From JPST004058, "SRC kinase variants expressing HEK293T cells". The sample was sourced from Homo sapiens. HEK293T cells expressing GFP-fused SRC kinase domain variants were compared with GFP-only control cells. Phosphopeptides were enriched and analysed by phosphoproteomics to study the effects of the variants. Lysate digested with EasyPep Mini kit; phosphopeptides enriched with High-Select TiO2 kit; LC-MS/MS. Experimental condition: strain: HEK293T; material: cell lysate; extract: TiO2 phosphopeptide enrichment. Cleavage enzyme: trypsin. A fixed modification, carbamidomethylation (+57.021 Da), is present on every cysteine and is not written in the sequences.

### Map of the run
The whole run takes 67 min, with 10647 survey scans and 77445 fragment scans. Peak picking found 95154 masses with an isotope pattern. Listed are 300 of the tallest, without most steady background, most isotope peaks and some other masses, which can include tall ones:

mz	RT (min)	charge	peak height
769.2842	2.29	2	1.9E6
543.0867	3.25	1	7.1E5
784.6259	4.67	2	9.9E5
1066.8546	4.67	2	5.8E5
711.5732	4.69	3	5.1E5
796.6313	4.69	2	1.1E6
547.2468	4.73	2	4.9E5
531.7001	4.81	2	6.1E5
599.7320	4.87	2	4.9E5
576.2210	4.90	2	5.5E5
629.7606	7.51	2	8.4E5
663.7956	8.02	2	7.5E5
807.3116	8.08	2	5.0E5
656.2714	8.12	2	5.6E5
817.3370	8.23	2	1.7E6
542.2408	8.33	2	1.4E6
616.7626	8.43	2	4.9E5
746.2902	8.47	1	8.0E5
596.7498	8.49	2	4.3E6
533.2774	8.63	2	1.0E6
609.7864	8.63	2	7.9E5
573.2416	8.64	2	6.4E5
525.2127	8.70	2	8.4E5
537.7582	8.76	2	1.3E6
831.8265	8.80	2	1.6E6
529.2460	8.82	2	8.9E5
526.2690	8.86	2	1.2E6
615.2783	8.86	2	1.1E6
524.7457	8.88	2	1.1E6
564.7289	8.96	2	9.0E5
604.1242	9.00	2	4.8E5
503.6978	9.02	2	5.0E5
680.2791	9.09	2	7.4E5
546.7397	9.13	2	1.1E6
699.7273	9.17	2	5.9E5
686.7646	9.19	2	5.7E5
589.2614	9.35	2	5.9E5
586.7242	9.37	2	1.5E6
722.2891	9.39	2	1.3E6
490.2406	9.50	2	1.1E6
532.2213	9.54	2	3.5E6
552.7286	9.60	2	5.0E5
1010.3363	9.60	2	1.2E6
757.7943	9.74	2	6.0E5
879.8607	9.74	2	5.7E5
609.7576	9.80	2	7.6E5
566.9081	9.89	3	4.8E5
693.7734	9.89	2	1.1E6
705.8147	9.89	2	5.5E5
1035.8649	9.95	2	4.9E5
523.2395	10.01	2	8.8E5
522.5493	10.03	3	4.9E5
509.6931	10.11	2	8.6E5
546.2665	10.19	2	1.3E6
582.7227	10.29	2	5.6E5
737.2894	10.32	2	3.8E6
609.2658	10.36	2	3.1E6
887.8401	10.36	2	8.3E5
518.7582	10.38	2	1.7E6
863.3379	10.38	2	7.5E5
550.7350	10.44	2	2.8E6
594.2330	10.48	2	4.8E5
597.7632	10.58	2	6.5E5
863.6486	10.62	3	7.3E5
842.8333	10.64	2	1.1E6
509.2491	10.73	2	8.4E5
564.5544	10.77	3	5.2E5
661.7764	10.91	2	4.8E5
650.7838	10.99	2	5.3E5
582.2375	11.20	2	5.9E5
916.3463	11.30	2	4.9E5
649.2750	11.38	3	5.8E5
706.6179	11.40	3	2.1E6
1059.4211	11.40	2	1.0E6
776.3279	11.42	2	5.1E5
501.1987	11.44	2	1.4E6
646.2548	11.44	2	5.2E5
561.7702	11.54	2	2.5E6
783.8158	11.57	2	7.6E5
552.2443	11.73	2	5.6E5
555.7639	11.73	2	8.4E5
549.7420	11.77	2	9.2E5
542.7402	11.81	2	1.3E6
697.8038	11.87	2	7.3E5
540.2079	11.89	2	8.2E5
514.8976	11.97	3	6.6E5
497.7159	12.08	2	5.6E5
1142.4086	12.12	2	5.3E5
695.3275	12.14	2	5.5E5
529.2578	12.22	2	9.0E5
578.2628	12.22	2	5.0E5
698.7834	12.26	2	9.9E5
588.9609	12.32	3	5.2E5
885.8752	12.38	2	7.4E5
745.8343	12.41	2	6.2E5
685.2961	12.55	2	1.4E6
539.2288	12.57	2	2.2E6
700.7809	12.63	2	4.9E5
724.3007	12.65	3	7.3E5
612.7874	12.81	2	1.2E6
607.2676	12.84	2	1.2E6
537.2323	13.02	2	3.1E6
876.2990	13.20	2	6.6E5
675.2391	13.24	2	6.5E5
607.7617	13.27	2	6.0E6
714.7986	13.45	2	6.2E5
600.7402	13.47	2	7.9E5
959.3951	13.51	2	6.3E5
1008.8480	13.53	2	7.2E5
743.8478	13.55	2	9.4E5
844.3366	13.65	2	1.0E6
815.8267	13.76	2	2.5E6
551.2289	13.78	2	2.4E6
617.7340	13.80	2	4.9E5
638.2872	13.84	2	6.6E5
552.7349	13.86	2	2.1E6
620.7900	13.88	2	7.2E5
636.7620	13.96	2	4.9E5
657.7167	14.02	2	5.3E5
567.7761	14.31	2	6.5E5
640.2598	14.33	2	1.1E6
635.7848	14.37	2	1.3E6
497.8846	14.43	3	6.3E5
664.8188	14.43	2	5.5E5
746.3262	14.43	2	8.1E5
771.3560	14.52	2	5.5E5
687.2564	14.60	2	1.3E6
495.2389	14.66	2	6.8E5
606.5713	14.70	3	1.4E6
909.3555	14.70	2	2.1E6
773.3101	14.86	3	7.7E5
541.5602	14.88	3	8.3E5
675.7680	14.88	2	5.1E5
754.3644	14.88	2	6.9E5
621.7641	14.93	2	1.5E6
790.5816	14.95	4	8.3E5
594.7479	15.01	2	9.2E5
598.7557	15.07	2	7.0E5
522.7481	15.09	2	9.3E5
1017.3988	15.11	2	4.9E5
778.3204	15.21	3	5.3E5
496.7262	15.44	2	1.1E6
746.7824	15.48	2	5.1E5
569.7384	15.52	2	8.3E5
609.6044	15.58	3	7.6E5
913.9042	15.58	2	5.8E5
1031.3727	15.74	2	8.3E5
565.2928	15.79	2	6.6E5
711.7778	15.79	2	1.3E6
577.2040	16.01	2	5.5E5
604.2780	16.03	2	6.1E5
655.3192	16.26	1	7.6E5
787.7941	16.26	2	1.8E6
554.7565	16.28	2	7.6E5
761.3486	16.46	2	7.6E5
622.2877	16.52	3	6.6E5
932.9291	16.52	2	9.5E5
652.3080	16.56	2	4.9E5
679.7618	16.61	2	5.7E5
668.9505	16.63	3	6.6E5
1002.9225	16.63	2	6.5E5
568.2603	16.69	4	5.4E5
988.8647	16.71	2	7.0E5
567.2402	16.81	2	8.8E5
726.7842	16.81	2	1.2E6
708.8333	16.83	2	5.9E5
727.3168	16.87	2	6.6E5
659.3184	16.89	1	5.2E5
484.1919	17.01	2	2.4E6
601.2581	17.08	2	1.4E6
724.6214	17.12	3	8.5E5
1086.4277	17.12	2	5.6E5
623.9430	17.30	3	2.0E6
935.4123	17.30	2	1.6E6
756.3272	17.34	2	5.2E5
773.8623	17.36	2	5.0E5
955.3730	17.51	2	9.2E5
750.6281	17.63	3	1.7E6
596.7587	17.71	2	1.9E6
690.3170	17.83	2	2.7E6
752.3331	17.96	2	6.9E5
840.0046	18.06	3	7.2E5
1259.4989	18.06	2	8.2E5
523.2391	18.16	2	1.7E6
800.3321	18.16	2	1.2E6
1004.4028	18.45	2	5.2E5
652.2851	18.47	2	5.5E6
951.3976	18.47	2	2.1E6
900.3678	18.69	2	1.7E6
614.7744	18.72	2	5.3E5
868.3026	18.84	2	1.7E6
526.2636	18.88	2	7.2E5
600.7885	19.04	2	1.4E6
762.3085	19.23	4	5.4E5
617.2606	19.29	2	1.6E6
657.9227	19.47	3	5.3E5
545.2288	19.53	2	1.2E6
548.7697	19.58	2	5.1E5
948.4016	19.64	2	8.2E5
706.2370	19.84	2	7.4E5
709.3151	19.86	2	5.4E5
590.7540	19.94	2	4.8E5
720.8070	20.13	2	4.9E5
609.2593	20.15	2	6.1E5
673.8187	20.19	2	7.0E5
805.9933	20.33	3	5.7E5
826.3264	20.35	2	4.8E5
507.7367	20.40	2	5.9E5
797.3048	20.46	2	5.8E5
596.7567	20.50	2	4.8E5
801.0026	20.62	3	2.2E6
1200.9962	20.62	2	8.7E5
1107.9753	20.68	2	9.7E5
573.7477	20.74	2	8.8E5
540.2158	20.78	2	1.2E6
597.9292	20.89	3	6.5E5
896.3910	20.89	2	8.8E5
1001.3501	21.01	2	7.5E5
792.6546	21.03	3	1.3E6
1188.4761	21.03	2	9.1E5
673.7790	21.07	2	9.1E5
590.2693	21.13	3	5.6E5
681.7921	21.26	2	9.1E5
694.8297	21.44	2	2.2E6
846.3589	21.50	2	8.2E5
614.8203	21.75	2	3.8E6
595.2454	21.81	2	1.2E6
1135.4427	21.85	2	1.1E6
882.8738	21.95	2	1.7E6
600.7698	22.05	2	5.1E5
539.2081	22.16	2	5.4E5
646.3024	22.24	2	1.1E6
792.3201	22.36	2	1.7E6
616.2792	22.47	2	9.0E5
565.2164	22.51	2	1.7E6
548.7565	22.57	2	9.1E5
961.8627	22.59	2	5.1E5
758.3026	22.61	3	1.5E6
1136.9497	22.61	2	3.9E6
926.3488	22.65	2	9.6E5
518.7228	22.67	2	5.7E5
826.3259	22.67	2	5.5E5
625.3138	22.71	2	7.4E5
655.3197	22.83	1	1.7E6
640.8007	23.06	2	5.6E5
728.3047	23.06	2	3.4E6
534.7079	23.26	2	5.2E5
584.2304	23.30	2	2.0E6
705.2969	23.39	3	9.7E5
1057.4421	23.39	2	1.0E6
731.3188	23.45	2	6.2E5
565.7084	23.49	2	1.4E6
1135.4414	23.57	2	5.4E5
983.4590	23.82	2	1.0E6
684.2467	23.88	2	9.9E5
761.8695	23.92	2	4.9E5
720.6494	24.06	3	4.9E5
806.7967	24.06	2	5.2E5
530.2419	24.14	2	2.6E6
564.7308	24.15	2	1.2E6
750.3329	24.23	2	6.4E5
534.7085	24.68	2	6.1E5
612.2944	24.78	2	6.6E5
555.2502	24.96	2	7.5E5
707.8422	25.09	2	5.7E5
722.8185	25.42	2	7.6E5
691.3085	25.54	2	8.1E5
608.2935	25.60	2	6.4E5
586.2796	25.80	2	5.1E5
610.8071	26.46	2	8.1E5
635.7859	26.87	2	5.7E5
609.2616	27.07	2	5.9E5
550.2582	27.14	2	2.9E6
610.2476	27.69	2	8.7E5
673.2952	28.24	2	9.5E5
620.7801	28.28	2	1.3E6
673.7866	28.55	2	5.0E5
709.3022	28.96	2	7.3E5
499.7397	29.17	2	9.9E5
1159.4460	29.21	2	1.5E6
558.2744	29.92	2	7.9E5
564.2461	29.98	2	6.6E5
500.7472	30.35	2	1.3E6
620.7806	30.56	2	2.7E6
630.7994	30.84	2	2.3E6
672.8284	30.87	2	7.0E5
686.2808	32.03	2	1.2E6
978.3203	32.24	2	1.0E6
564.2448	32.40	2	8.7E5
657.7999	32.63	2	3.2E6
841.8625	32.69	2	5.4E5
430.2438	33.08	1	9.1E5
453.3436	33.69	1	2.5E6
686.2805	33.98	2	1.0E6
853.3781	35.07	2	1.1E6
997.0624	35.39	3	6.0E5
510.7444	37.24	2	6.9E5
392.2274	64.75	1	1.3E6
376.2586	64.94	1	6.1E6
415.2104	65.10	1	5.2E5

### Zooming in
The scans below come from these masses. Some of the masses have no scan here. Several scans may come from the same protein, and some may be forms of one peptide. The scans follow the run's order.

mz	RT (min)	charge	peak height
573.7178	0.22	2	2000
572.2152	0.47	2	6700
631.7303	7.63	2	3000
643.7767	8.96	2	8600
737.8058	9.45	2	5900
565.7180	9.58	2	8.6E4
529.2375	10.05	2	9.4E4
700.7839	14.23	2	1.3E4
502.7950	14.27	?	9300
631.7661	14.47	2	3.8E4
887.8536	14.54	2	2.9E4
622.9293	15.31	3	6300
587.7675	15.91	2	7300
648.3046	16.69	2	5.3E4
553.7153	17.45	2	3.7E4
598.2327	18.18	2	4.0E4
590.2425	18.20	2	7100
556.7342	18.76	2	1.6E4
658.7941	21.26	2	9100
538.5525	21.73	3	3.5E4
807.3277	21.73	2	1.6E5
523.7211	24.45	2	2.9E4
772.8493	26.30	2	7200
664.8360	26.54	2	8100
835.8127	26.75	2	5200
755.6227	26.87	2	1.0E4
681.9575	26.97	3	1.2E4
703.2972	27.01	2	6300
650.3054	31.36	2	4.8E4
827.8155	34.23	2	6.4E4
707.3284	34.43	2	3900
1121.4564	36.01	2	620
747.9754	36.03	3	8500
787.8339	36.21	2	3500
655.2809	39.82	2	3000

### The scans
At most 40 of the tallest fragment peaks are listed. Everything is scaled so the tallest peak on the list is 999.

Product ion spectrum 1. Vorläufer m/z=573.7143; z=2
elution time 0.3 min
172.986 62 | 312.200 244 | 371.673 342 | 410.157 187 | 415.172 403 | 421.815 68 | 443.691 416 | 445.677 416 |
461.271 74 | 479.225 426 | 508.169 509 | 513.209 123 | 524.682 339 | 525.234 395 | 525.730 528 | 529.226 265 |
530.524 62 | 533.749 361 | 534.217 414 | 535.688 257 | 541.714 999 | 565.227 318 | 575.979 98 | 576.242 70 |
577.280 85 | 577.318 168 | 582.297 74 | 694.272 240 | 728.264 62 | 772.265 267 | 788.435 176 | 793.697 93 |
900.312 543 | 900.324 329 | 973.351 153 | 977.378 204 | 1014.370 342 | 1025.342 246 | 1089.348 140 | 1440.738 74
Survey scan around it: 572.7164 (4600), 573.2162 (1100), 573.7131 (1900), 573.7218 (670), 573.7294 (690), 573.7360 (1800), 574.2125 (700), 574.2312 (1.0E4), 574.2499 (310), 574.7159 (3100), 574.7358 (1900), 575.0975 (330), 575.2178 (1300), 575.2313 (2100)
Peak assignments: y4 (529.226), y5 (772.265), y6 (900.324), precursor-CH4SO^2 (541.714)
Peptide candidates:
1) VM[+15.9949]QY[+79.9663]HGCR [0.90]
Protein: Exosome complex component 10 (EXOSC10, Q01780)

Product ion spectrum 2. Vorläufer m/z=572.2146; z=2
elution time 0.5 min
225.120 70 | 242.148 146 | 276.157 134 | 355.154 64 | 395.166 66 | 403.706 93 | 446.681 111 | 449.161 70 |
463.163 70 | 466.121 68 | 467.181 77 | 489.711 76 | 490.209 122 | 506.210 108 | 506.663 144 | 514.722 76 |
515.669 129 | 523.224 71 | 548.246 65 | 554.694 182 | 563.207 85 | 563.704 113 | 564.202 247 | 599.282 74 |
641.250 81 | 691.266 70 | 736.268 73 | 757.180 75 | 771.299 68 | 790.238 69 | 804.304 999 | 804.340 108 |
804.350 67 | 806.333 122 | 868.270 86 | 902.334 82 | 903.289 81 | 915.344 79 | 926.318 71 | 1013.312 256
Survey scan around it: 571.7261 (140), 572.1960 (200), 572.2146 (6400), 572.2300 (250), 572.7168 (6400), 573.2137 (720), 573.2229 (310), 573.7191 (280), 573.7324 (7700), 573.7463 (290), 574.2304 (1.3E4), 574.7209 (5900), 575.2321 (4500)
Peak assignments: y2 (276.157), y4 (506.210), y8^2 (515.669), b2 (242.148), b7 (868.270), y7-H3PO4 (804.304), y8-NH3 (1013.312), y8-H2O^2 (506.663), b2-NH3 (225.120), precursor-H3PO4^2 (523.224), precursor-H2O^2 (563.207), precursor-NH3^2 (563.704)
Peptide candidates:
1) LQNS[+79.9663]DDDEK [0.99]
Protein: RNA polymerase-associated protein LEO1 (LEO1, Q8WVC0)

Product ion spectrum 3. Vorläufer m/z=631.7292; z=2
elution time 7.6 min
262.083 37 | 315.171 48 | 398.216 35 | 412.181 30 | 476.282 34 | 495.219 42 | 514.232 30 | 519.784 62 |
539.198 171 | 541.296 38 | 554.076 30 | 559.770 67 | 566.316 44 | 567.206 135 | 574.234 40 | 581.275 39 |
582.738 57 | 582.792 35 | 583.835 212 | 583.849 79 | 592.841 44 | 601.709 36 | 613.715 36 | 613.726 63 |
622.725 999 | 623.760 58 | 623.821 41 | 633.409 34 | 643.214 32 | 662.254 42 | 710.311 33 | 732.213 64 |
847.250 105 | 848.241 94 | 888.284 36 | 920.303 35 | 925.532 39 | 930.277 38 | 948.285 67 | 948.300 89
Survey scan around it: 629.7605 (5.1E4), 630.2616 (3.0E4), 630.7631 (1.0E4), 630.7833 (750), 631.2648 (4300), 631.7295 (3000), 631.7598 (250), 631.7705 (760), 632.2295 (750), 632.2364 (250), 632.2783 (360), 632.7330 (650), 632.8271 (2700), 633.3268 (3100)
Peak assignments: y4 (732.213), y5 (847.250), y6 (948.285), y8^2 (567.206), b3 (315.171), y6-H2O (930.277), precursor-H3PO4^2 (582.738), precursor-H2O^2 (622.725)
Peptide candidates:
1) EGKTDY[+79.9663]Y[+79.9663]AR [0.99]
Protein: Large ribosomal subunit protein uL18 (RPL5, P46777)

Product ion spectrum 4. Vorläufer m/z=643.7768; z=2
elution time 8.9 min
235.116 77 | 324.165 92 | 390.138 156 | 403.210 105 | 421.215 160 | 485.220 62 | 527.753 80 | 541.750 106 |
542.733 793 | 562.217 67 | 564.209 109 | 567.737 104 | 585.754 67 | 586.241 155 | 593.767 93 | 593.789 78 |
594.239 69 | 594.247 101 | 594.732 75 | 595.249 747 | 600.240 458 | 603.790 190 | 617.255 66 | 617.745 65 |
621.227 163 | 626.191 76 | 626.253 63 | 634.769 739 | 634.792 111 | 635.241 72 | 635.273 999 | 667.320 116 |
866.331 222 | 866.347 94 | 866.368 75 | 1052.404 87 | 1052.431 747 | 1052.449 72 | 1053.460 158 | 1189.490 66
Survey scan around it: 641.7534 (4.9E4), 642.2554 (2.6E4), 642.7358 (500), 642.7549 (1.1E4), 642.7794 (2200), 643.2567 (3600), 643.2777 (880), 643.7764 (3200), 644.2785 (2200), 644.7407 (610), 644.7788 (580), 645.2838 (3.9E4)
Peak assignments: y2 (390.138), y4 (564.209), y5 (621.227), y8 (866.331), y10 (1052.431), y11 (1189.490), y11^2 (595.249), b2 (235.116), b4 (421.215), y11-H2O^2 (586.241), b4-H2O (403.210), precursor-H2O^2 (634.769), precursor-NH3^2 (635.273), internal HSV (324.165)
Peptide candidates:
1) PHSVSSAGSSY[+79.9663]K [0.99]
Protein: Ubinuclein-1 (UBN1, Q9NPG3)

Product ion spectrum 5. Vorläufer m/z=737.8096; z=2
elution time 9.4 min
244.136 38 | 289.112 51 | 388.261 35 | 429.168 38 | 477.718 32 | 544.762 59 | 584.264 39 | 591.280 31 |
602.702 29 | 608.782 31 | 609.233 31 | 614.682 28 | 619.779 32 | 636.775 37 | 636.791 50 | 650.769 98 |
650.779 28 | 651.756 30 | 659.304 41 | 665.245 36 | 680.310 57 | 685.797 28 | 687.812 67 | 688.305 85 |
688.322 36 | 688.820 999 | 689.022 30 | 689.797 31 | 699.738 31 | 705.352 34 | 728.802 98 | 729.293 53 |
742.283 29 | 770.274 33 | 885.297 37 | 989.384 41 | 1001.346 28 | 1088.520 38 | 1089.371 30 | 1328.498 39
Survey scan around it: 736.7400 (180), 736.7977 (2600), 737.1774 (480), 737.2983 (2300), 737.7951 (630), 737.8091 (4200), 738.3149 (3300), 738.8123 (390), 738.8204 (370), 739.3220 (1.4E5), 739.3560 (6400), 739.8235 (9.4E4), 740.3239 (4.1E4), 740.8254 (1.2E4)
Peak assignments: y3 (388.261), y6 (705.352), y11^2 (650.779), b3 (289.112), b7 (770.274), b8 (885.297), b12 (1328.498), y6-NH3 (688.322), y10-H3PO4 (1088.520), y10-H3PO4^2 (544.762), b5-H3PO4 (429.168), b10-H3PO4 (989.384), a7 (742.283), precursor-H3PO4^2 (688.820), precursor-H2O^2 (728.802), precursor-NH3^2 (729.293)
Peptide candidates:
1) SSNAS[+79.9663]DKDSDLQK [0.99]
Protein: A-kinase anchor protein 11 (AKAP11, Q9UKA4)

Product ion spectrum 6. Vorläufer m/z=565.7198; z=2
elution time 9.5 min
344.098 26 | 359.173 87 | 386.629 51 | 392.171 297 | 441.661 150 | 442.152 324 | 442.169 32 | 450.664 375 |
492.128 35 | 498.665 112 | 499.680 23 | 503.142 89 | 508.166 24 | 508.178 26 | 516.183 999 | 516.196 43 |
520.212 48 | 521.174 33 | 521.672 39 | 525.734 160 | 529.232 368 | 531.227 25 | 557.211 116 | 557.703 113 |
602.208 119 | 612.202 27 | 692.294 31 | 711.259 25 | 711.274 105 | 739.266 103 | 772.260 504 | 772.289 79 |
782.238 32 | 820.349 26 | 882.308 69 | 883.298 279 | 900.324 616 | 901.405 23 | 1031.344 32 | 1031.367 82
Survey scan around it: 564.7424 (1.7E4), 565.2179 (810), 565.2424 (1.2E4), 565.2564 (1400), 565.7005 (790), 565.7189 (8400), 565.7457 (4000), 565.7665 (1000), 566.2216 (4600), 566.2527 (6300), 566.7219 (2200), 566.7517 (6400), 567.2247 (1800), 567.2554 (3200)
Relative to scan 1, this peptide measures about 15.99 Da lighter. Shared peaks include that scan's y4, y5 and y6.
Peak assignments: y3 (392.171), y4 (529.232), y5 (772.260), y5^2 (386.629), y6 (900.324), y6^2 (450.664), y7 (1031.367), y7^2 (516.183), b3 (359.173), b4 (602.208), b5 (739.266), y6-NH3 (883.298), y6-NH3^2 (442.152), a5 (711.274), precursor-NH3^2 (557.211)
Peptide candidates:
1) VMQY[+79.9663]HGCR [0.99]
Protein: Exosome complex component 10 (EXOSC10, Q01780)

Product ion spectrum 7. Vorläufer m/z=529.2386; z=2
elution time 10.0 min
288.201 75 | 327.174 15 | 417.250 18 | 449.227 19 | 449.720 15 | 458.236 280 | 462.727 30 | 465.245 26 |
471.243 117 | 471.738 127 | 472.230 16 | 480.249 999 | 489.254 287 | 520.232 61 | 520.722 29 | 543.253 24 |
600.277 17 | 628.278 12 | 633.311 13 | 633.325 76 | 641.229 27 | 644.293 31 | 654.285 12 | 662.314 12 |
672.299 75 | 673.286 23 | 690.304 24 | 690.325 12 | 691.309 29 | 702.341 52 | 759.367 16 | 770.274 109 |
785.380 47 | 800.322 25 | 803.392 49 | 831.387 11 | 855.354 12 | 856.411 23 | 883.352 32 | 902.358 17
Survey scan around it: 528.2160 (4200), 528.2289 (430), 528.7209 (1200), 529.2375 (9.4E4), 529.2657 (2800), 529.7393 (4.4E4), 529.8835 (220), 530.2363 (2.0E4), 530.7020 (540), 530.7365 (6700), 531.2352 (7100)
Peak assignments: y2 (288.201), y3 (417.250), y5 (633.325), y6 (800.322), b5 (641.229), b6 (770.274), b7 (883.352), y6-H3PO4 (702.341), y7-H3PO4 (803.392), b3-H3PO4 (327.174), b5-H3PO4 (543.253), b6-H3PO4 (672.299), b7-H3PO4 (785.380), precursor-H3PO4^2 (480.249), precursor-H2O^2 (520.232), precursor-NH3^2 (520.722)
Peptide candidates:
1) RTS[+79.9663]SEELR [0.95]
Protein: SLAIN motif-containing protein 2 (SLAIN2, Q9P270)

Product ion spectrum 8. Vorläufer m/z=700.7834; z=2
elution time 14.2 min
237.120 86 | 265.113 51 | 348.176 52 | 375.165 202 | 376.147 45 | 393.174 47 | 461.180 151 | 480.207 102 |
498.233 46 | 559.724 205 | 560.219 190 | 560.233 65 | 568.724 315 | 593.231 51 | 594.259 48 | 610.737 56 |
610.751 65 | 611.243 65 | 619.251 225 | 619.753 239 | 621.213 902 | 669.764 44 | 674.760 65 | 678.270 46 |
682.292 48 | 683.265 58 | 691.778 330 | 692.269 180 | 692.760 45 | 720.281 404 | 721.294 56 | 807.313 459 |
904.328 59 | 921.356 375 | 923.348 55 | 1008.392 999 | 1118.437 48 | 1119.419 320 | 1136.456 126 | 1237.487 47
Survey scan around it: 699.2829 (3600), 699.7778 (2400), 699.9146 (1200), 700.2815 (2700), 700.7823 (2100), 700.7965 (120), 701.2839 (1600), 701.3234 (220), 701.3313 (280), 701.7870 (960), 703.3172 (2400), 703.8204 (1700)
Peak assignments: y3 (461.180), y4 (621.213), y5 (720.281), y6 (807.313), y7 (921.356), y8 (1008.392), y9 (1136.456), y9^2 (568.724), y10 (1237.487), y10^2 (619.251), b2 (265.113), b3 (393.174), b4 (480.207), b5 (594.259), y7-NH3 (904.328), y9-H2O (1118.437), y9-NH3 (1119.419), y9-H2O^2 (559.724), y9-NH3^2 (560.219), y10-NH3^2 (610.737), b3-H2O (375.165), b3-NH3 (376.147), b8-NH3 (923.348), a2 (237.120), precursor-H2O^2 (691.778), precursor-NH3^2 (692.269), y10-NH3^2 M+1 (611.243), y10^2 M+1 (619.753)
Peptide candidates:
1) YTQSNSVCY[+79.9663]AK [0.99]
Protein: Bifunctional purine biosynthesis protein ATIC (ATIC, P31939)

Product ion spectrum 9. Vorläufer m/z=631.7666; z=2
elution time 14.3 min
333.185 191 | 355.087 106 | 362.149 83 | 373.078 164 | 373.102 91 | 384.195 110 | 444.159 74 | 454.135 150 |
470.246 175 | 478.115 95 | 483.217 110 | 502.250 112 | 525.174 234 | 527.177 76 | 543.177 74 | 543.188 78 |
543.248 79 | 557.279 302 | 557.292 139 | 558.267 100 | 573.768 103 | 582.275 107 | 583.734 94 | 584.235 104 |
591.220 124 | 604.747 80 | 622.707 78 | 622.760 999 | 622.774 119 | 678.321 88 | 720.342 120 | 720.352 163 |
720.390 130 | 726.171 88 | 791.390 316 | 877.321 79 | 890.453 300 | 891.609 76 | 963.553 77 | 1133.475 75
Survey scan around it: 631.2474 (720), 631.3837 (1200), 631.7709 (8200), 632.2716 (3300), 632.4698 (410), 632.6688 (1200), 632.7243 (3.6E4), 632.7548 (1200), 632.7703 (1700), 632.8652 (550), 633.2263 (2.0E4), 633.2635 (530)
Peak assignments: y3 (333.185), y4 (470.246), y5 (557.279), y6 (720.342), y7 (791.390), y8 (890.453), y9 (1133.475), b2 (373.078), b4 (543.188), b3-H2O (454.135), b4-H2O (525.174), a3 (444.159), precursor-H2O^2 (622.760)
Peptide candidates:
1) EY[+79.9663]VAYSHTGR [0.99]
Protein: Endoplasmic reticulum-Golgi intermediate compartment protein 1 (ERGIC1, Q969X5)

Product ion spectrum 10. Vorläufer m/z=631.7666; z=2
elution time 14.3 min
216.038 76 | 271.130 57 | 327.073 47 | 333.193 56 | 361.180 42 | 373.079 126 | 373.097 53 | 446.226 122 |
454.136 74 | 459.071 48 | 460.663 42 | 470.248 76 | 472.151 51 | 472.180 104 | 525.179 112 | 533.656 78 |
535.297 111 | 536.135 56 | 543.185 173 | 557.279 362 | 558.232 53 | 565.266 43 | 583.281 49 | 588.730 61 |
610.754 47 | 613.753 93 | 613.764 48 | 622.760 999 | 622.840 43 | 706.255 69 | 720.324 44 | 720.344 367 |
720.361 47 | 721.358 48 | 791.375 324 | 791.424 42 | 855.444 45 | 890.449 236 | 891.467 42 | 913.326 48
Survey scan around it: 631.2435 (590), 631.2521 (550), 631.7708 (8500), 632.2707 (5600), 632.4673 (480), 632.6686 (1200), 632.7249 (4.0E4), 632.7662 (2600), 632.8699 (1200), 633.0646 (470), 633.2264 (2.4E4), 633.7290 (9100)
The same precursor as scan 9 and at about the same time. Shared peaks include that scan's b2, b4, y3, y4, y5, y6, y7 and y8.
Peak assignments: y3 (333.193), y4 (470.248), y5 (557.279), y6 (720.344), y7 (791.375), y8 (890.449), b2 (373.079), b3 (472.151), b4 (543.185), b5 (706.255), y9-H2O^2 (558.232), b3-H2O (454.136), b4-H2O (525.179), precursor-H2O^2 (622.760)
Peptide candidates:
1) EY[+79.9663]VAYSHTGR [0.99]
Protein: Endoplasmic reticulum-Golgi intermediate compartment protein 1 (ERGIC1, Q969X5)

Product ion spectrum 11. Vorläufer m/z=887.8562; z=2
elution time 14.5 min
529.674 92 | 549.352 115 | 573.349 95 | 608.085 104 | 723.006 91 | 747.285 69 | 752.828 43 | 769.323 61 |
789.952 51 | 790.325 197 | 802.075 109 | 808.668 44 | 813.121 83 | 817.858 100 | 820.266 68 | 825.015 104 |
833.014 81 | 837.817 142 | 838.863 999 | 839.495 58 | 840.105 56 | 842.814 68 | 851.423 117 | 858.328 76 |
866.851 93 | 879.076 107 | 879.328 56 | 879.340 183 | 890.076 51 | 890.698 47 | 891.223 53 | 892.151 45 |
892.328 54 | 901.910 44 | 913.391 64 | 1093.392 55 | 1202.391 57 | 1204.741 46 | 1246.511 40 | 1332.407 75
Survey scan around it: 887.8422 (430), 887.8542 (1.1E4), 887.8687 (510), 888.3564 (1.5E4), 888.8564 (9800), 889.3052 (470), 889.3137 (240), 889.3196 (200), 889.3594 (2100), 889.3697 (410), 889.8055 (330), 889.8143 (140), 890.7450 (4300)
Peak assignments: y4 (573.349), y6-H2O (913.391), precursor-H3PO4^2 (838.863), precursor-NH3^2 (879.340)
Peptide candidates:
1) TNY[+79.9663]NDRY[+79.9663]DEIRR [0.30]
2) T[+79.9663]NYNDRY[+79.9663]DEIRR [0.15]
3) T[+79.9663]NY[+79.9663]NDRYDEIRR [0.10]
4) something else [0.45]
Localization is not certain.
Protein: Large ribosomal subunit protein eL8 (RPL7A, P62424), if the peptide is right

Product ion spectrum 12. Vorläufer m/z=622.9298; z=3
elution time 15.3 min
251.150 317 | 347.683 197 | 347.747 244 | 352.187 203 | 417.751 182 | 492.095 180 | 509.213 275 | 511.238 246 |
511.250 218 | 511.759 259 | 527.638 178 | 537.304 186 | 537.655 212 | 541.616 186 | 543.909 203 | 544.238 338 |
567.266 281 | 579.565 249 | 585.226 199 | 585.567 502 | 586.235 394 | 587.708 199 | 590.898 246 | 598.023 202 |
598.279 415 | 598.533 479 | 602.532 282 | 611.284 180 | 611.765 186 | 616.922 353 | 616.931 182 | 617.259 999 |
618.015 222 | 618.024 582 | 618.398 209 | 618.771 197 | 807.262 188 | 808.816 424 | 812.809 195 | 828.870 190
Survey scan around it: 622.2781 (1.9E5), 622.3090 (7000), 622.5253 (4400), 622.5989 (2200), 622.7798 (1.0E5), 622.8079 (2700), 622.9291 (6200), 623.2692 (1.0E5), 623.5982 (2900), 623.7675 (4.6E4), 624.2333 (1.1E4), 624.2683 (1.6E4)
Peak assignments: y13^2 (808.816), b2 (251.150), b6^2 (347.683), b8-NH3^2 (509.213), precursor-H2O^3 (616.922), precursor-NH3^3 (617.259)
Peptide candidates:
1) IHTGERPY[+79.9663]PCPDCGK [0.50]
2) something else [0.50]
Protein: Zinc finger protein 574 (ZNF574, Q6ZN55), if the peptide is right

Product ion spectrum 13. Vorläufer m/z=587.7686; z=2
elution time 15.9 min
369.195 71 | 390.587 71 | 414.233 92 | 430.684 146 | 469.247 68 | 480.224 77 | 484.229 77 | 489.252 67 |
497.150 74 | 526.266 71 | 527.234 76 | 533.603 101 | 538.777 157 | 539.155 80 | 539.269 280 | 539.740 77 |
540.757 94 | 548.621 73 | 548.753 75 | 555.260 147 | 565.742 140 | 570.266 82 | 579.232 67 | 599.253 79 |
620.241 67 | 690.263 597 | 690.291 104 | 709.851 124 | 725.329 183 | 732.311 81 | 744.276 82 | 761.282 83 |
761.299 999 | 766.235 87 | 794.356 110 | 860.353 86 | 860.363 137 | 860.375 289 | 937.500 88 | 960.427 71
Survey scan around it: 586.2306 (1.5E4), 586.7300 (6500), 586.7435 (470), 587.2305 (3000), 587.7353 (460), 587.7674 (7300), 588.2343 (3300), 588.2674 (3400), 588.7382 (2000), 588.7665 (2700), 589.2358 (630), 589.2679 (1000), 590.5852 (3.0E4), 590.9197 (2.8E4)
Peak assignments: y6 (690.263), y7 (761.299), y8 (860.363), y8^2 (430.684), y9^2 (480.224), b4 (414.233), y7-NH3 (744.276), precursor-H3PO4^2 (538.777)
Peptide candidates:
1) NTVVATGGY[+79.9663]GR [0.90]
Protein: Succinate dehydrogenase [ubiquinone] flavoprotein subunit, mitochondrial (SDHA, P31040)

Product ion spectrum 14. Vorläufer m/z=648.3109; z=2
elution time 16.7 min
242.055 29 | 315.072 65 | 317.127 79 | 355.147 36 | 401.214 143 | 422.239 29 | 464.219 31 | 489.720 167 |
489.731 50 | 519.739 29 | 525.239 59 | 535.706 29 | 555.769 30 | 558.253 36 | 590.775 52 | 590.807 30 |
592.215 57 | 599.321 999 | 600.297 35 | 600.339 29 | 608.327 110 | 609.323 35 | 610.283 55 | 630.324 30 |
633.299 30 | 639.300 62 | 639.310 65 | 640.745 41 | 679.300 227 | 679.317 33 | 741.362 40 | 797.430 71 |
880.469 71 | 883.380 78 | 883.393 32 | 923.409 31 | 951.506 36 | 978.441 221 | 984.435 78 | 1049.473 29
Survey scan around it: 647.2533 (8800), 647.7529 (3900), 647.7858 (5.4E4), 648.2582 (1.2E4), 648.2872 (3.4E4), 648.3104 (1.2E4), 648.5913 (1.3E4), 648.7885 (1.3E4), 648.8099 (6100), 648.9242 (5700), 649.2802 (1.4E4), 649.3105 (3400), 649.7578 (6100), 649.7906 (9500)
Peak assignments: y3 (401.214), y8^2 (519.739), b8-H3PO4 (797.430), precursor-H3PO4^2 (599.321), precursor-H2O^2 (639.300)
Peptide candidates:
1) SVASLNRS[+79.9663]PER [0.30]
2) SVAS[+79.9663]LNRSPER [0.25]
3) S[+79.9663]VASLNRSPER [0.05]
4) something else [0.40]
Localization is not certain.
Protein: Tyrosine-protein phosphatase non-receptor type 13 (PTPN13, Q12923), if the peptide is right

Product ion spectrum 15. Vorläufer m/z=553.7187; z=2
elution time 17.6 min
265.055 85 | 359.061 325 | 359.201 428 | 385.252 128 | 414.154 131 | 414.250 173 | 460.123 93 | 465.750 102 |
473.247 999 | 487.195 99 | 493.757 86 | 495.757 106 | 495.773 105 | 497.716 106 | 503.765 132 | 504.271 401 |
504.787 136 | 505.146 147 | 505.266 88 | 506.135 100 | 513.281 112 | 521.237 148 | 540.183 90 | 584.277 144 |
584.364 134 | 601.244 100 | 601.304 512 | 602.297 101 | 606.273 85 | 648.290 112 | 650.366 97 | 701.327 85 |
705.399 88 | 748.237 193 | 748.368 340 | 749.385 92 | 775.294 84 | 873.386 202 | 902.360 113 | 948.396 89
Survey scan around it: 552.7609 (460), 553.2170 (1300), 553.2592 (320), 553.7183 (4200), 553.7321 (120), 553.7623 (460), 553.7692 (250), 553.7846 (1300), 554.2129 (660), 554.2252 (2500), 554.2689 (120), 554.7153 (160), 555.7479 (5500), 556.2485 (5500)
Peak assignments: y3 (359.201), y4 (473.247), y5 (601.304), y6 (748.368), b2 (359.061), b3 (506.135), b5 (748.237), y5-NH3 (584.277)
Peptide candidates:
1) Y[+79.9663]DFQNPSR [0.99]
Protein: SWI/SNF complex subunit SMARCC2 (SMARCC2, Q8TAQ2)

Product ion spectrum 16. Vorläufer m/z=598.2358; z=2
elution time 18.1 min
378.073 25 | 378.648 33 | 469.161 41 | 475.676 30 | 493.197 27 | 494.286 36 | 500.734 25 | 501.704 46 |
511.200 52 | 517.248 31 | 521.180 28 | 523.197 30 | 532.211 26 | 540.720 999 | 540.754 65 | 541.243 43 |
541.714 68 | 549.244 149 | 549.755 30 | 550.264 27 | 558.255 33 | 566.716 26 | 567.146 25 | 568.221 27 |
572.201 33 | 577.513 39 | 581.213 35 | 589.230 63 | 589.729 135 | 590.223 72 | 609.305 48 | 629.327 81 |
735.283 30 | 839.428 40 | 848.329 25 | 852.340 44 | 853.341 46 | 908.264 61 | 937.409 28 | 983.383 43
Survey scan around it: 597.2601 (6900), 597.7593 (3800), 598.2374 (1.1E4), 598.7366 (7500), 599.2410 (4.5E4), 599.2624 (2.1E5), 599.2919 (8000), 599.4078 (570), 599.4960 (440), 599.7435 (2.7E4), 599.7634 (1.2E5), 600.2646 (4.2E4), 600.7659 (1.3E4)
Peak assignments: y3 (494.286), y4 (609.305), y5 (852.340), y6 (983.383), y7^2 (540.720), y7-NH3^2 (532.211), precursor-H3PO4^2 (549.244), precursor-H2O^2 (589.230), y5 M+1 (853.341)
Peptide candidates:
1) DPMY[+79.9663]DRYR [0.95]
2) DPMYDRY[+79.9663]R [0.05]
Localization is not certain.
Protein: Nuclear receptor coactivator 5 (NCOA5, Q9HCD5)

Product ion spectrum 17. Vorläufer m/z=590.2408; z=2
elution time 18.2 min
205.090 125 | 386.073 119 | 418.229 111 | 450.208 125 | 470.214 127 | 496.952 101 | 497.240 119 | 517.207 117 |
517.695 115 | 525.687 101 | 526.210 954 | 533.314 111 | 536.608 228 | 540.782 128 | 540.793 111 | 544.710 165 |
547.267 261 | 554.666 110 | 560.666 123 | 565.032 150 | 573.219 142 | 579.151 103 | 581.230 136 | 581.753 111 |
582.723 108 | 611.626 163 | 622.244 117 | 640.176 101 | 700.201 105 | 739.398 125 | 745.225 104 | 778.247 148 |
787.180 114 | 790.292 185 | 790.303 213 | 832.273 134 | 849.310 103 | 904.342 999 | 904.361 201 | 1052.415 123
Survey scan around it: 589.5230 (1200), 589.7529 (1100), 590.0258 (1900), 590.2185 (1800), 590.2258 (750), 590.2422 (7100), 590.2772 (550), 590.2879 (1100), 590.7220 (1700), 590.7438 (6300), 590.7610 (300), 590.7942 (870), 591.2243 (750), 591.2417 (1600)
Peak assignments: y4 (418.229), y5 (547.267), y6 (790.303), y7 (904.342), y8^2 (526.210), y8-H2O^2 (517.207), y8-NH3^2 (517.695), b6-NH3 (745.225), precursor-H2O^2 (581.230)
Peptide candidates:
1) AGFNY[+79.9663]ESPSK [0.99]
Protein: Zinc finger transcription factor Trps1 (TRPS1, Q9UHF7)

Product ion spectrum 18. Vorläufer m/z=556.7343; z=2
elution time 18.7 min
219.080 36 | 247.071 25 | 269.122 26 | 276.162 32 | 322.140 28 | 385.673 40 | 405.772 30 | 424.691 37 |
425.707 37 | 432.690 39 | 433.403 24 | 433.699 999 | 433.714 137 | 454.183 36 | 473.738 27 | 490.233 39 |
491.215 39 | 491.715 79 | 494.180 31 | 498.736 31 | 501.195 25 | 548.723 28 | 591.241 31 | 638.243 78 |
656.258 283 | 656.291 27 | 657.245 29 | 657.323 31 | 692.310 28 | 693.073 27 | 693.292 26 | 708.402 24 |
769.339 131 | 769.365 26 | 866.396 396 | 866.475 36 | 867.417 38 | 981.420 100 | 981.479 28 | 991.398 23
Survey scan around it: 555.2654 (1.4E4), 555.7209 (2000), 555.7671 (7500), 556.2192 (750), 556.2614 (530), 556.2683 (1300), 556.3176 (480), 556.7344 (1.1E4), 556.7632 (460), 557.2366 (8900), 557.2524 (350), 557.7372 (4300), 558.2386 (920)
Peak assignments: y2 (276.162), y4 (656.258), y5 (769.339), y6 (866.396), y6^2 (433.699), y7 (981.420), y7^2 (491.215), b2 (247.071), y4-H2O (638.243), y6-H2O^2 (424.691), a2 (219.080), internal IY[+79.9663]H (494.180)
Peptide candidates:
1) MDPIY[+79.9663]HTR [0.99]
Protein: Tyrosine-protein phosphatase non-receptor type 13 (PTPN13, Q12923)

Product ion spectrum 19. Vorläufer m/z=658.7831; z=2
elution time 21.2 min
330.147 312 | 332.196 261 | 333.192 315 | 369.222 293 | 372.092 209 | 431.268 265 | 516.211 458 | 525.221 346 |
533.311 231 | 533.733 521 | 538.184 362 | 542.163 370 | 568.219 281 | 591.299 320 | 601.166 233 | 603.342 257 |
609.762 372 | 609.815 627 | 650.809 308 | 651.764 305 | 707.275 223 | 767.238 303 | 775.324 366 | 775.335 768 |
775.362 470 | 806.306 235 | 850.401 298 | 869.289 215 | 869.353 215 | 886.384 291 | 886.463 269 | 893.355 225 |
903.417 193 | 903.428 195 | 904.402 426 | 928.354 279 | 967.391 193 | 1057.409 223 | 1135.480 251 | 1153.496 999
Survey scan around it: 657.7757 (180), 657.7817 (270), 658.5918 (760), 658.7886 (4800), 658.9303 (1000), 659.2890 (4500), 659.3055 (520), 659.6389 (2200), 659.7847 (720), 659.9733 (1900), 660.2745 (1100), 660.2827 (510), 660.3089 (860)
Peak assignments: y3 (332.196), y4 (431.268), y6 (775.335), y8^2 (533.733), y9 (1153.496), y7-NH3 (886.384), y8-NH3^2 (525.221), y9-H2O (1135.480), b5-H2O (767.238), b6-NH3 (869.289)
Peptide candidates:
1) YSYQY[+79.9663]TVANK [0.98]
Protein: Endoplasmic reticulum-Golgi intermediate compartment protein 1 (ERGIC1, Q969X5)

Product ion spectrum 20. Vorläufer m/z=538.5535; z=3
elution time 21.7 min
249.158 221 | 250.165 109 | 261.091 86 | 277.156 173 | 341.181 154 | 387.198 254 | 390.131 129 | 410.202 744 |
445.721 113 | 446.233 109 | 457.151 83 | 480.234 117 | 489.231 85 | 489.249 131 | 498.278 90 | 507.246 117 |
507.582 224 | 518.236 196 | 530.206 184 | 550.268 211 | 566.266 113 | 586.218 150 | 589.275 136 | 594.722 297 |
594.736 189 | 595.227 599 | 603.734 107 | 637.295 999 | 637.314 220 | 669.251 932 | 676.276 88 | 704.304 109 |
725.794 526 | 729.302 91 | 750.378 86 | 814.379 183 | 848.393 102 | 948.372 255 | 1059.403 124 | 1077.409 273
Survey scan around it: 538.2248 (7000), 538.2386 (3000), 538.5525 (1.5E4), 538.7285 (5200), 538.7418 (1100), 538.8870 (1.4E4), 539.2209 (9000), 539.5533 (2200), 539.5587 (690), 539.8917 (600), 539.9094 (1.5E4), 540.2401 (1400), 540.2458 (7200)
Peak assignments: y3 (518.236), y4 (589.275), y5 (704.304), y7 (948.372), y8 (1077.409), y9^2 (603.734), y10^2 (669.251), y11^2 (725.794), b2 (277.156), y8-H2O (1059.403), y8-H2O^2 (530.206), y9-H2O^2 (594.722), y9-NH3^2 (595.227), a2 (249.158), internal ME (261.091), internal MEE (390.131)
Peptide candidates:
1) YLMEEDEDAY[+79.9663]KK [0.99]
Protein: Large ribosomal subunit protein uL18 (RPL5, P46777)

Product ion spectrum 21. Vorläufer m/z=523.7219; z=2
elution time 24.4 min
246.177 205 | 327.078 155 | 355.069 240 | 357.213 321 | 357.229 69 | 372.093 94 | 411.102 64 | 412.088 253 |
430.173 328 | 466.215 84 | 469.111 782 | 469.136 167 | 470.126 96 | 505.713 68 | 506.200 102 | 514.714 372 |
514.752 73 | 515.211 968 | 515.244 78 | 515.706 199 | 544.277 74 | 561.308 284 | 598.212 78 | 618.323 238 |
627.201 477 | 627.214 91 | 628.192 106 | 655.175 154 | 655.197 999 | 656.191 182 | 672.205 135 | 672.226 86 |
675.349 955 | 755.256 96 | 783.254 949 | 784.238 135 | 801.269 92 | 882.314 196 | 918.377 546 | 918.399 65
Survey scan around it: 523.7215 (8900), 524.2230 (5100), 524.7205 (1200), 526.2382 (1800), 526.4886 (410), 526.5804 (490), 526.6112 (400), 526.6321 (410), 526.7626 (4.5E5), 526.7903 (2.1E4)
Peak assignments: y2 (246.177), y4 (561.308), y5 (618.323), y6 (675.349), y7 (918.377), b2 (372.093), b5 (672.226), b6 (801.269), y3-H2O (357.213), y4-NH3 (544.277), b2-NH3 (355.069), b3-H2O (411.102), b3-NH3 (412.088), b4-NH3 (469.111), b5-NH3 (655.197), b6-H2O (783.254), b6-NH3 (784.238), b7-H2O (882.314), precursor-H2O^2 (514.714), precursor-NH3^2 (515.211), internal GGWE (430.173)
Peptide candidates:
1) QY[+79.9663]GGWEVK [0.99]
Protein: Exocyst complex component 2 (EXOC2, Q96KP1)

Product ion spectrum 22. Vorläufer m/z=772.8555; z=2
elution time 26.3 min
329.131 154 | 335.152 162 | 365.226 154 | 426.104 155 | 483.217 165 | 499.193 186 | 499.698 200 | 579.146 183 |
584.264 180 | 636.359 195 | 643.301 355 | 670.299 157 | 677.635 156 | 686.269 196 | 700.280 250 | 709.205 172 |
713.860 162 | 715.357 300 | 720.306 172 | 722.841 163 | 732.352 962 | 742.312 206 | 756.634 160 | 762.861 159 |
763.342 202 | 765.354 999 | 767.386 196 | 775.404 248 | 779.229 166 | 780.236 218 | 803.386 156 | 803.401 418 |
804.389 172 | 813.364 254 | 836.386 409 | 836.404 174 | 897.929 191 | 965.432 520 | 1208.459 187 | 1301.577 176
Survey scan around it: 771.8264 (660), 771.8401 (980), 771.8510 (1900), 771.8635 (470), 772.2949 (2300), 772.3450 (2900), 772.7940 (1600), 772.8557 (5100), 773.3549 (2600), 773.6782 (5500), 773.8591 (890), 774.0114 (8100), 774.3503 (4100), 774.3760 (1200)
Peak assignments: y8 (732.352), y9 (803.386), y13 (1301.577), b7 (742.312), b8 (813.364)
Peptide candidates:
1) SGVAY[+79.9663]IAAPSGSAADK [0.45]
2) S[+79.9663]GVAYIAAPSGSAADK [0.15]
3) something else [0.40]
Localization is not certain.
Protein: Bifunctional purine biosynthesis protein ATIC (ATIC, P31939), if the peptide is right

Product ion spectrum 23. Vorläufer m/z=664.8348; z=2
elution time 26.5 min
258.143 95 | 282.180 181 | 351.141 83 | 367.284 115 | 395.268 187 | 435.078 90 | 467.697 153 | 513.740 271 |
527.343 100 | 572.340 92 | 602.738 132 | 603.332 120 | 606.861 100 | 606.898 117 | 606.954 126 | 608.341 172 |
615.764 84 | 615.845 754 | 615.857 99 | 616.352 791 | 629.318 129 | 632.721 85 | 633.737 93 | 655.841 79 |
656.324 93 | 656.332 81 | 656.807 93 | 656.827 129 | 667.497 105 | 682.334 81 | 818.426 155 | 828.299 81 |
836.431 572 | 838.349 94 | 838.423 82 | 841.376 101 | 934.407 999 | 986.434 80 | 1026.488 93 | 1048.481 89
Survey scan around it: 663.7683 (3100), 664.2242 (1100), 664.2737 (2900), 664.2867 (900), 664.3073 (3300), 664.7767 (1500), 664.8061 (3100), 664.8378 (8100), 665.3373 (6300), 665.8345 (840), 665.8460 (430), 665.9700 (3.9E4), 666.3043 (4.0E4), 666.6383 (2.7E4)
Peak assignments: y8 (934.407), y11^2 (629.318), b3 (282.180), b4 (395.268), y2-H2O (258.143), y8-H3PO4 (836.431), precursor-H3PO4^2 (615.845), precursor-H2O^2 (655.841), precursor-NH3^2 (656.324), precursor-H3PO4^2 M+1 (616.352), precursor-NH3^2 M+1 (656.827)
Peptide candidates:
1) APIIPHS[+79.9663]GSIEK [0.80]
2) APIIPHSGS[+79.9663]IEK [0.10]
Localization is not certain.
Protein: Zinc finger protein 830 (ZNF830, Q96NB3)

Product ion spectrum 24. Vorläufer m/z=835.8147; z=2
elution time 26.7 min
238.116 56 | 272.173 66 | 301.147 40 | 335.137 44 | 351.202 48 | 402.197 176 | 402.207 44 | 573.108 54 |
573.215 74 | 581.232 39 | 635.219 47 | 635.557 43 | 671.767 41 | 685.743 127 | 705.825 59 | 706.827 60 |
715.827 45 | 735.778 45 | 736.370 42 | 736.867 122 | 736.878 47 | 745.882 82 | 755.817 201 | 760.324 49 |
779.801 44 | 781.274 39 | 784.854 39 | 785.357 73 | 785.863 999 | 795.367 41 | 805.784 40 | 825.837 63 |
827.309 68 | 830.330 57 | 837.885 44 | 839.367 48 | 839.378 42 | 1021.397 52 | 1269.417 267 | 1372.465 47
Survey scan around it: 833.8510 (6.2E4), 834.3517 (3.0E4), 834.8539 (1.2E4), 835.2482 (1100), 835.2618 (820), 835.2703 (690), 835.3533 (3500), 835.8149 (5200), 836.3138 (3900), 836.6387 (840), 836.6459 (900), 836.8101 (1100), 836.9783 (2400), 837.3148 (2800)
Peak assignments: y9 (1269.417), y9^2 (635.219), y10^2 (685.743), b3 (301.147), b4 (402.197), b9 (1021.397), precursor-NH3^2 (827.309)
Peptide candidates:
1) NSVTPDM[+15.9949]MEEMY[+79.9663]K [0.40]
2) NSVTPDMM[+15.9949]EEMY[+79.9663]K [0.35]
3) NSVTPDMMEEM[+15.9949]Y[+79.9663]K [0.10]
Localization is not certain.
Protein: Large ribosomal subunit protein uL18 (RPL5, P46777)

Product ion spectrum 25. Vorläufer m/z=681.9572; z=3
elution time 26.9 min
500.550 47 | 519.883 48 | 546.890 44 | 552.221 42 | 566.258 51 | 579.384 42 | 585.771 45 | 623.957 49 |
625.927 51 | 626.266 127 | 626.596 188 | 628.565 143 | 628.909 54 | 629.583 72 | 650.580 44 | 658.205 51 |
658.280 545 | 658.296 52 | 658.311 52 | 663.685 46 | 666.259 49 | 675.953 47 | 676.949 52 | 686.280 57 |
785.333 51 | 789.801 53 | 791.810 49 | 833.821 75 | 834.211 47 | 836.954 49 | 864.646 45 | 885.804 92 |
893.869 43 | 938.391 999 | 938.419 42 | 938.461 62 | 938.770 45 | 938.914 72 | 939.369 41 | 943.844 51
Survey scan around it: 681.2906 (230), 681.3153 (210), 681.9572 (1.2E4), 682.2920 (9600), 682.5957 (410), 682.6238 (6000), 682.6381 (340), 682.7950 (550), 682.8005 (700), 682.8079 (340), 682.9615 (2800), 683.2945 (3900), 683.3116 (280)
Peak assignments: y12^2 (789.801), y15^2 (938.391), y15^3 (625.927), y16^3 (658.280), precursor-H2O^3 (675.953)
Peptide candidates:
1) APPLSSSTIHY[+79.9663]ECVDCK [0.55]
2) something else [0.45]
Protein: Zinc finger protein 574 (ZNF574, Q6ZN55), if the peptide is right

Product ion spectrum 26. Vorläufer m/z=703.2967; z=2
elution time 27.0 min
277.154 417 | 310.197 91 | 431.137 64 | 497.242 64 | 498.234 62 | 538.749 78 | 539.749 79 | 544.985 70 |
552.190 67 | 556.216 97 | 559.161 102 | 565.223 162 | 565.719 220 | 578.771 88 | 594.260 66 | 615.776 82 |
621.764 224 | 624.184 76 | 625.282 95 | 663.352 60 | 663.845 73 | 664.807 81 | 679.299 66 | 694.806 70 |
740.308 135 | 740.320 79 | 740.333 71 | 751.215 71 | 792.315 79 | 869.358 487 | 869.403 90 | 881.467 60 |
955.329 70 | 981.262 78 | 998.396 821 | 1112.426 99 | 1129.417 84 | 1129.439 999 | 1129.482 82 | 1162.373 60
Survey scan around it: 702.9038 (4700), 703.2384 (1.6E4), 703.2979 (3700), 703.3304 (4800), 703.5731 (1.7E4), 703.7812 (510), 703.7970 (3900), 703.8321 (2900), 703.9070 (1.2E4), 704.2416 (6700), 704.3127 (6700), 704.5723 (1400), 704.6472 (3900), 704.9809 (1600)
Relative to scan 20, this peptide measures about 208.06 Da lighter. Recurring here: that scan's b2. Shifted by that mass, divided by the ion's charge: that scan's y7 to 740.308 (y6 here), y8 to 869.358 (y7 here), y10^2 to 565.223 (y9^2 here), y11^2 to 621.764 (y10^2 here).
Peak assignments: y5 (625.282), y6 (740.308), y7 (869.358), y8 (998.396), y9 (1129.439), y9^2 (565.223), y10^2 (621.764), b2 (277.154), y9-NH3 (1112.426), y9-H2O^2 (556.216)
Peptide candidates:
1) YLMEEDEDAYK [0.99]
Protein: Large ribosomal subunit protein uL18 (RPL5, P46777)

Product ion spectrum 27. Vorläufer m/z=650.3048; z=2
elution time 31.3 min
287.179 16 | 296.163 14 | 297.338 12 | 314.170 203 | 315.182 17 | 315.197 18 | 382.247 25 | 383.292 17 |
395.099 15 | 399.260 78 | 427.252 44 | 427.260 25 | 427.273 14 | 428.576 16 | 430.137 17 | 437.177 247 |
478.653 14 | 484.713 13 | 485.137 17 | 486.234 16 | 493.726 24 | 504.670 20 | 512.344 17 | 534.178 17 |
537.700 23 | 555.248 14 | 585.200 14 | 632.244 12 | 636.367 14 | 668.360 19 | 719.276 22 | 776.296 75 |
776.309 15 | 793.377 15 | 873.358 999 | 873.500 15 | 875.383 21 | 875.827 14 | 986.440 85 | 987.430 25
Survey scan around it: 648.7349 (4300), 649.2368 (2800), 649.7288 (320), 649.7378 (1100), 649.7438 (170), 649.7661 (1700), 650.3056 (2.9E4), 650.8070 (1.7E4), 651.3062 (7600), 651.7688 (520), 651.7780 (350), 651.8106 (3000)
Peak assignments: y4 (632.244), y5 (719.276), y6 (776.296), y7 (873.358), y7^2 (437.177), y8 (986.440), y8^2 (493.726), b3 (314.170), b4 (427.252), b7 (668.360), y8-H2O^2 (484.713), b3-H2O (296.163), a4 (399.260), internal SVY[+79.9663] (430.137)
Peptide candidates:
1) EAIIPGSVY[+79.9663]DR [0.99]
Protein: Regulator of nonsense transcripts 1 (UPF1, Q92900)

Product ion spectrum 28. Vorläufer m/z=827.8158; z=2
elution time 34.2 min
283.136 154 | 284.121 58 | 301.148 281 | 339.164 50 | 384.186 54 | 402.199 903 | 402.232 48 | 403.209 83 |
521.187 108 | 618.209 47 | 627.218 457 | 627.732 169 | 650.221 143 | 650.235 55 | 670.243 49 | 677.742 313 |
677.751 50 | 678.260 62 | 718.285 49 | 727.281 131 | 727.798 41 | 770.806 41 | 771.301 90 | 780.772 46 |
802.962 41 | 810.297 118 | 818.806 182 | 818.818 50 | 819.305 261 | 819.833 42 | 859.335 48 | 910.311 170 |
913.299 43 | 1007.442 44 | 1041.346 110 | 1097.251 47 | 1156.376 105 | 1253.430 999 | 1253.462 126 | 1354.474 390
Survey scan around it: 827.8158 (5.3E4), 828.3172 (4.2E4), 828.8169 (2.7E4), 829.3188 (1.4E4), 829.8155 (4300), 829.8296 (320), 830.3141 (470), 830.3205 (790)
Peak assignments: y3 (521.187), y4 (650.221), y6 (910.311), y7 (1041.346), y8 (1156.376), y9 (1253.430), y9^2 (627.218), y10 (1354.474), y10^2 (677.742), y11^2 (727.281), b3 (301.148), b4 (402.199), y9-H2O^2 (618.209), b3-H2O (283.136), b3-NH3 (284.121), b4-H2O (384.186), b8-NH3 (859.335), precursor-H2O^2 (818.806), precursor-NH3^2 (819.305)
Peptide candidates:
1) NSVTPDMMEEMY[+79.9663]K [0.99]
Protein: Large ribosomal subunit protein uL18 (RPL5, P46777)

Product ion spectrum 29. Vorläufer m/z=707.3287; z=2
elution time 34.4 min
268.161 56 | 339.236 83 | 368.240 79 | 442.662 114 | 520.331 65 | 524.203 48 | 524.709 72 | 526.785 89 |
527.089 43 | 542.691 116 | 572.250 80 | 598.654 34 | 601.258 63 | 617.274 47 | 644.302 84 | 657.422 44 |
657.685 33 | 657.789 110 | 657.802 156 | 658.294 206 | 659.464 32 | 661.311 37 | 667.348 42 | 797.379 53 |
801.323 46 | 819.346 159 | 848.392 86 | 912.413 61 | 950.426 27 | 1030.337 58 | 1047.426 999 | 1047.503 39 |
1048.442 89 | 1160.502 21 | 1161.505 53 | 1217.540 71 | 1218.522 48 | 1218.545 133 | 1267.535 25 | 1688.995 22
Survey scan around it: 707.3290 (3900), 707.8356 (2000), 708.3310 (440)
Peak assignments: y4 (617.274), y8 (1047.426), y9 (1160.502), y10 (1217.540), y11^2 (657.789), b8 (797.379), b11 (1267.535), y6-H2O (801.323), y9-NH3^2 (572.250)
Peptide candidates:
1) VPGLPMSDQY[+79.9663]VK [0.99]
Protein: AP-3 complex subunit delta-1 (AP3D1, O14617)

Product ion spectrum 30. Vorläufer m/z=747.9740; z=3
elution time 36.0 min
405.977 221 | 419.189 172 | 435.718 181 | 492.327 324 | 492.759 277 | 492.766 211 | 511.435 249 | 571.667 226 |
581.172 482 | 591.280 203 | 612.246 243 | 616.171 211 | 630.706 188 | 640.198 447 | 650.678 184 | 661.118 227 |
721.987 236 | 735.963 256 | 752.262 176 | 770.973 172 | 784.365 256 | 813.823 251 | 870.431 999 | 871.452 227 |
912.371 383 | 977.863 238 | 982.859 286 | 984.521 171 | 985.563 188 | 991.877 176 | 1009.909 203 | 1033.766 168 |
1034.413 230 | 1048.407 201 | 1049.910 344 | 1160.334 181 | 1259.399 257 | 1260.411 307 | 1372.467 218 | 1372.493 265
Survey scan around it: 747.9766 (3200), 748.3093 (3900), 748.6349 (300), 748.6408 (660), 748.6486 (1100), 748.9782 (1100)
Peak assignments: y7 (870.431), y7^2 (435.718), b8 (1160.334), b9 (1259.399), b10 (1372.493), b15^2 (991.877), b16^2 (1048.407), y14-H2O^2 (912.371), y16-H2O^2 (1034.413), b8-H2O^2 (571.667), b15-H2O^2 (982.859), b9 M+1 (1260.411)
Peptide candidates:
1) REDESY[+79.9663]GY[+79.9663]VLPNHMMLK [0.85]
2) something else [0.15]
Protein: Exosome complex component 10 (EXOSC10, Q01780)

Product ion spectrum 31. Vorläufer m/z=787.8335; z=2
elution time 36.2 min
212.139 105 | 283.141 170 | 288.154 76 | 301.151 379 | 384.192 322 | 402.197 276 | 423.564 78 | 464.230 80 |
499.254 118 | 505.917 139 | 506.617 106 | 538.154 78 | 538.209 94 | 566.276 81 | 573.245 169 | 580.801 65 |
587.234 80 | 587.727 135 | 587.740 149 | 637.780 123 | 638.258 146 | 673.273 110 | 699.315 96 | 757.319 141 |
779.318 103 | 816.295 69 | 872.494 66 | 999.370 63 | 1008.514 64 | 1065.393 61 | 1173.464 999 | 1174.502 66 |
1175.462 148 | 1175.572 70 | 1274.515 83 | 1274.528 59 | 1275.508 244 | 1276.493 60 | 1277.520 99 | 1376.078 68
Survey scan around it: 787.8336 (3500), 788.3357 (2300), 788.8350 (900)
Relative to scan 28, this peptide measures about 79.96 Da lighter. Recurring here: that scan's b3 and b4. Moved by the same mass, divided by the ion's charge: that scan's y9 to 1173.464, y9^2 to 587.234, y10 to 1274.515.
Peak assignments: y5 (699.315), y9 (1173.464), y9^2 (587.234), y10 (1274.515), b3 (301.151), b4 (402.197), b5 (499.254), b3-H2O (283.141), b4-H2O (384.192), precursor-NH3^2 (779.318), internal SVT (288.154)
Peptide candidates:
1) NSVTPDMMEEMYK [0.90]
Protein: Large ribosomal subunit protein uL18 (RPL5, P46777)

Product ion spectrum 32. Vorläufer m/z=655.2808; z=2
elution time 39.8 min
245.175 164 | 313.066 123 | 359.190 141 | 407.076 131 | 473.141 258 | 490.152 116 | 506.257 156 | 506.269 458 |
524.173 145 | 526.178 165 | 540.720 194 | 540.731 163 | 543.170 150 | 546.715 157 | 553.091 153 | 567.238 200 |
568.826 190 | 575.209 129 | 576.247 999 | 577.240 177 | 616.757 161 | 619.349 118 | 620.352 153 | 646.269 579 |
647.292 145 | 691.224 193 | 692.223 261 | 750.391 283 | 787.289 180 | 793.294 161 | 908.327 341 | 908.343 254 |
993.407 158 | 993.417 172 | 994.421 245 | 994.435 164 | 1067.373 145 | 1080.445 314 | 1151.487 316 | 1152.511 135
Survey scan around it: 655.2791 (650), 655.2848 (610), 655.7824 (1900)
Peak assignments: y3 (359.190), y4 (506.257), y5 (619.349), y6 (750.391), y7 (993.417), y8 (1080.445), y8^2 (540.731), y9 (1151.487), y9^2 (576.247), b6 (691.224), y9-H2O^2 (567.238), precursor-H2O^2 (646.269), internal AASY[+79.9663] (473.141)
Peptide candidates:
1) SAASY[+79.9663]MLFDPK [0.99]
Protein: Endoplasmic reticulum protein SC65 (P3H4, Q92791)

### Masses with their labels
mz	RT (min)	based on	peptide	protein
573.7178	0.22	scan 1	VM[+15.9949]QY[+79.9663]HGCR	EXOSC10
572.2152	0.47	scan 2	LQNS[+79.9663]DDDEK	LEO1
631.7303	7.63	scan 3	EGKTDY[+79.9663]Y[+79.9663]AR	RPL5
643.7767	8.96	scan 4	PHSVSSAGSSY[+79.9663]K	UBN1
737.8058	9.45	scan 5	SSNAS[+79.9663]DKDSDLQK	AKAP11
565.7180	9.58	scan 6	VMQY[+79.9663]HGCR	EXOSC10
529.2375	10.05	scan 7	RTS[+79.9663]SEELR	SLAIN2
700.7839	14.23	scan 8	YTQSNSVCY[+79.9663]AK	ATIC
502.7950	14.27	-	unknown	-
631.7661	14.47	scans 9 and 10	EY[+79.9663]VAYSHTGR	ERGIC1
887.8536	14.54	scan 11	TNY[+79.9663]NDRY[+79.9663]DEIRR (only a guess)	RPL7A, if the peptide is right
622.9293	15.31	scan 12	IHTGERPY[+79.9663]PCPDCGK (uncertain)	ZNF574, if the peptide is right
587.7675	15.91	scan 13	NTVVATGGY[+79.9663]GR	SDHA
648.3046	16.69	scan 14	SVASLNRS[+79.9663]PER (only a guess)	PTPN13, if the peptide is right
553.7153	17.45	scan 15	Y[+79.9663]DFQNPSR	SMARCC2
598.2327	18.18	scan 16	DPMY[+79.9663]DRYR (site uncertain)	NCOA5
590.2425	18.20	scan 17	AGFNY[+79.9663]ESPSK	TRPS1
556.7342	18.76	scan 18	MDPIY[+79.9663]HTR	PTPN13
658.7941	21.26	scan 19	YSYQY[+79.9663]TVANK	ERGIC1
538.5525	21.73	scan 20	YLMEEDEDAY[+79.9663]KK	RPL5
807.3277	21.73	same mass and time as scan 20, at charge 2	YLMEEDEDAY[+79.9663]KK	RPL5
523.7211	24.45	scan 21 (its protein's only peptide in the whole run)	QY[+79.9663]GGWEVK	EXOC2 (rests on one peptide)
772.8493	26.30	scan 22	SGVAY[+79.9663]IAAPSGSAADK (only a guess)	ATIC, if the peptide is right
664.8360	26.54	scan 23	APIIPHS[+79.9663]GSIEK (site uncertain)	ZNF830
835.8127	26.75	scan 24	NSVTPDM[+15.9949]MEEMY[+79.9663]K (site uncertain)	RPL5
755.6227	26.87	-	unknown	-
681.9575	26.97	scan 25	APPLSSSTIHY[+79.9663]ECVDCK (uncertain)	ZNF574, if the peptide is right
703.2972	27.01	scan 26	YLMEEDEDAYK	RPL5
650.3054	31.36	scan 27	EAIIPGSVY[+79.9663]DR	UPF1
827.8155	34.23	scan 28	NSVTPDMMEEMY[+79.9663]K	RPL5
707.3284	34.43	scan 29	VPGLPMSDQY[+79.9663]VK	AP3D1
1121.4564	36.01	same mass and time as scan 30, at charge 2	REDESY[+79.9663]GY[+79.9663]VLPNHMMLK	EXOSC10
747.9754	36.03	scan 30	REDESY[+79.9663]GY[+79.9663]VLPNHMMLK	EXOSC10
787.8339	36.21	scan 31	NSVTPDMMEEMYK	RPL5
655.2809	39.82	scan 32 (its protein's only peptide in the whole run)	SAASY[+79.9663]MLFDPK	P3H4 (rests on one peptide)

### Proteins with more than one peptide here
- Scans 1, 6 and 30: 2 peptides of Exosome complex component 10 (EXOSC10, Q01780). These scans cover residues 87-94 and 523-539 of its 885 residues.
- Scans 3, 20, 24, 26, 28 and 31: 4 peptides of Large ribosomal subunit protein uL18 (RPL5, P46777). These scans cover residues 25-33, 210-221 and 229-241 of its 297 residues.
- Scans 9, 10 and 19: 2 peptides of Endoplasmic reticulum-Golgi intermediate compartment protein 1 (ERGIC1, Q969X5). These scans cover residues 205-224 of its 290 residues.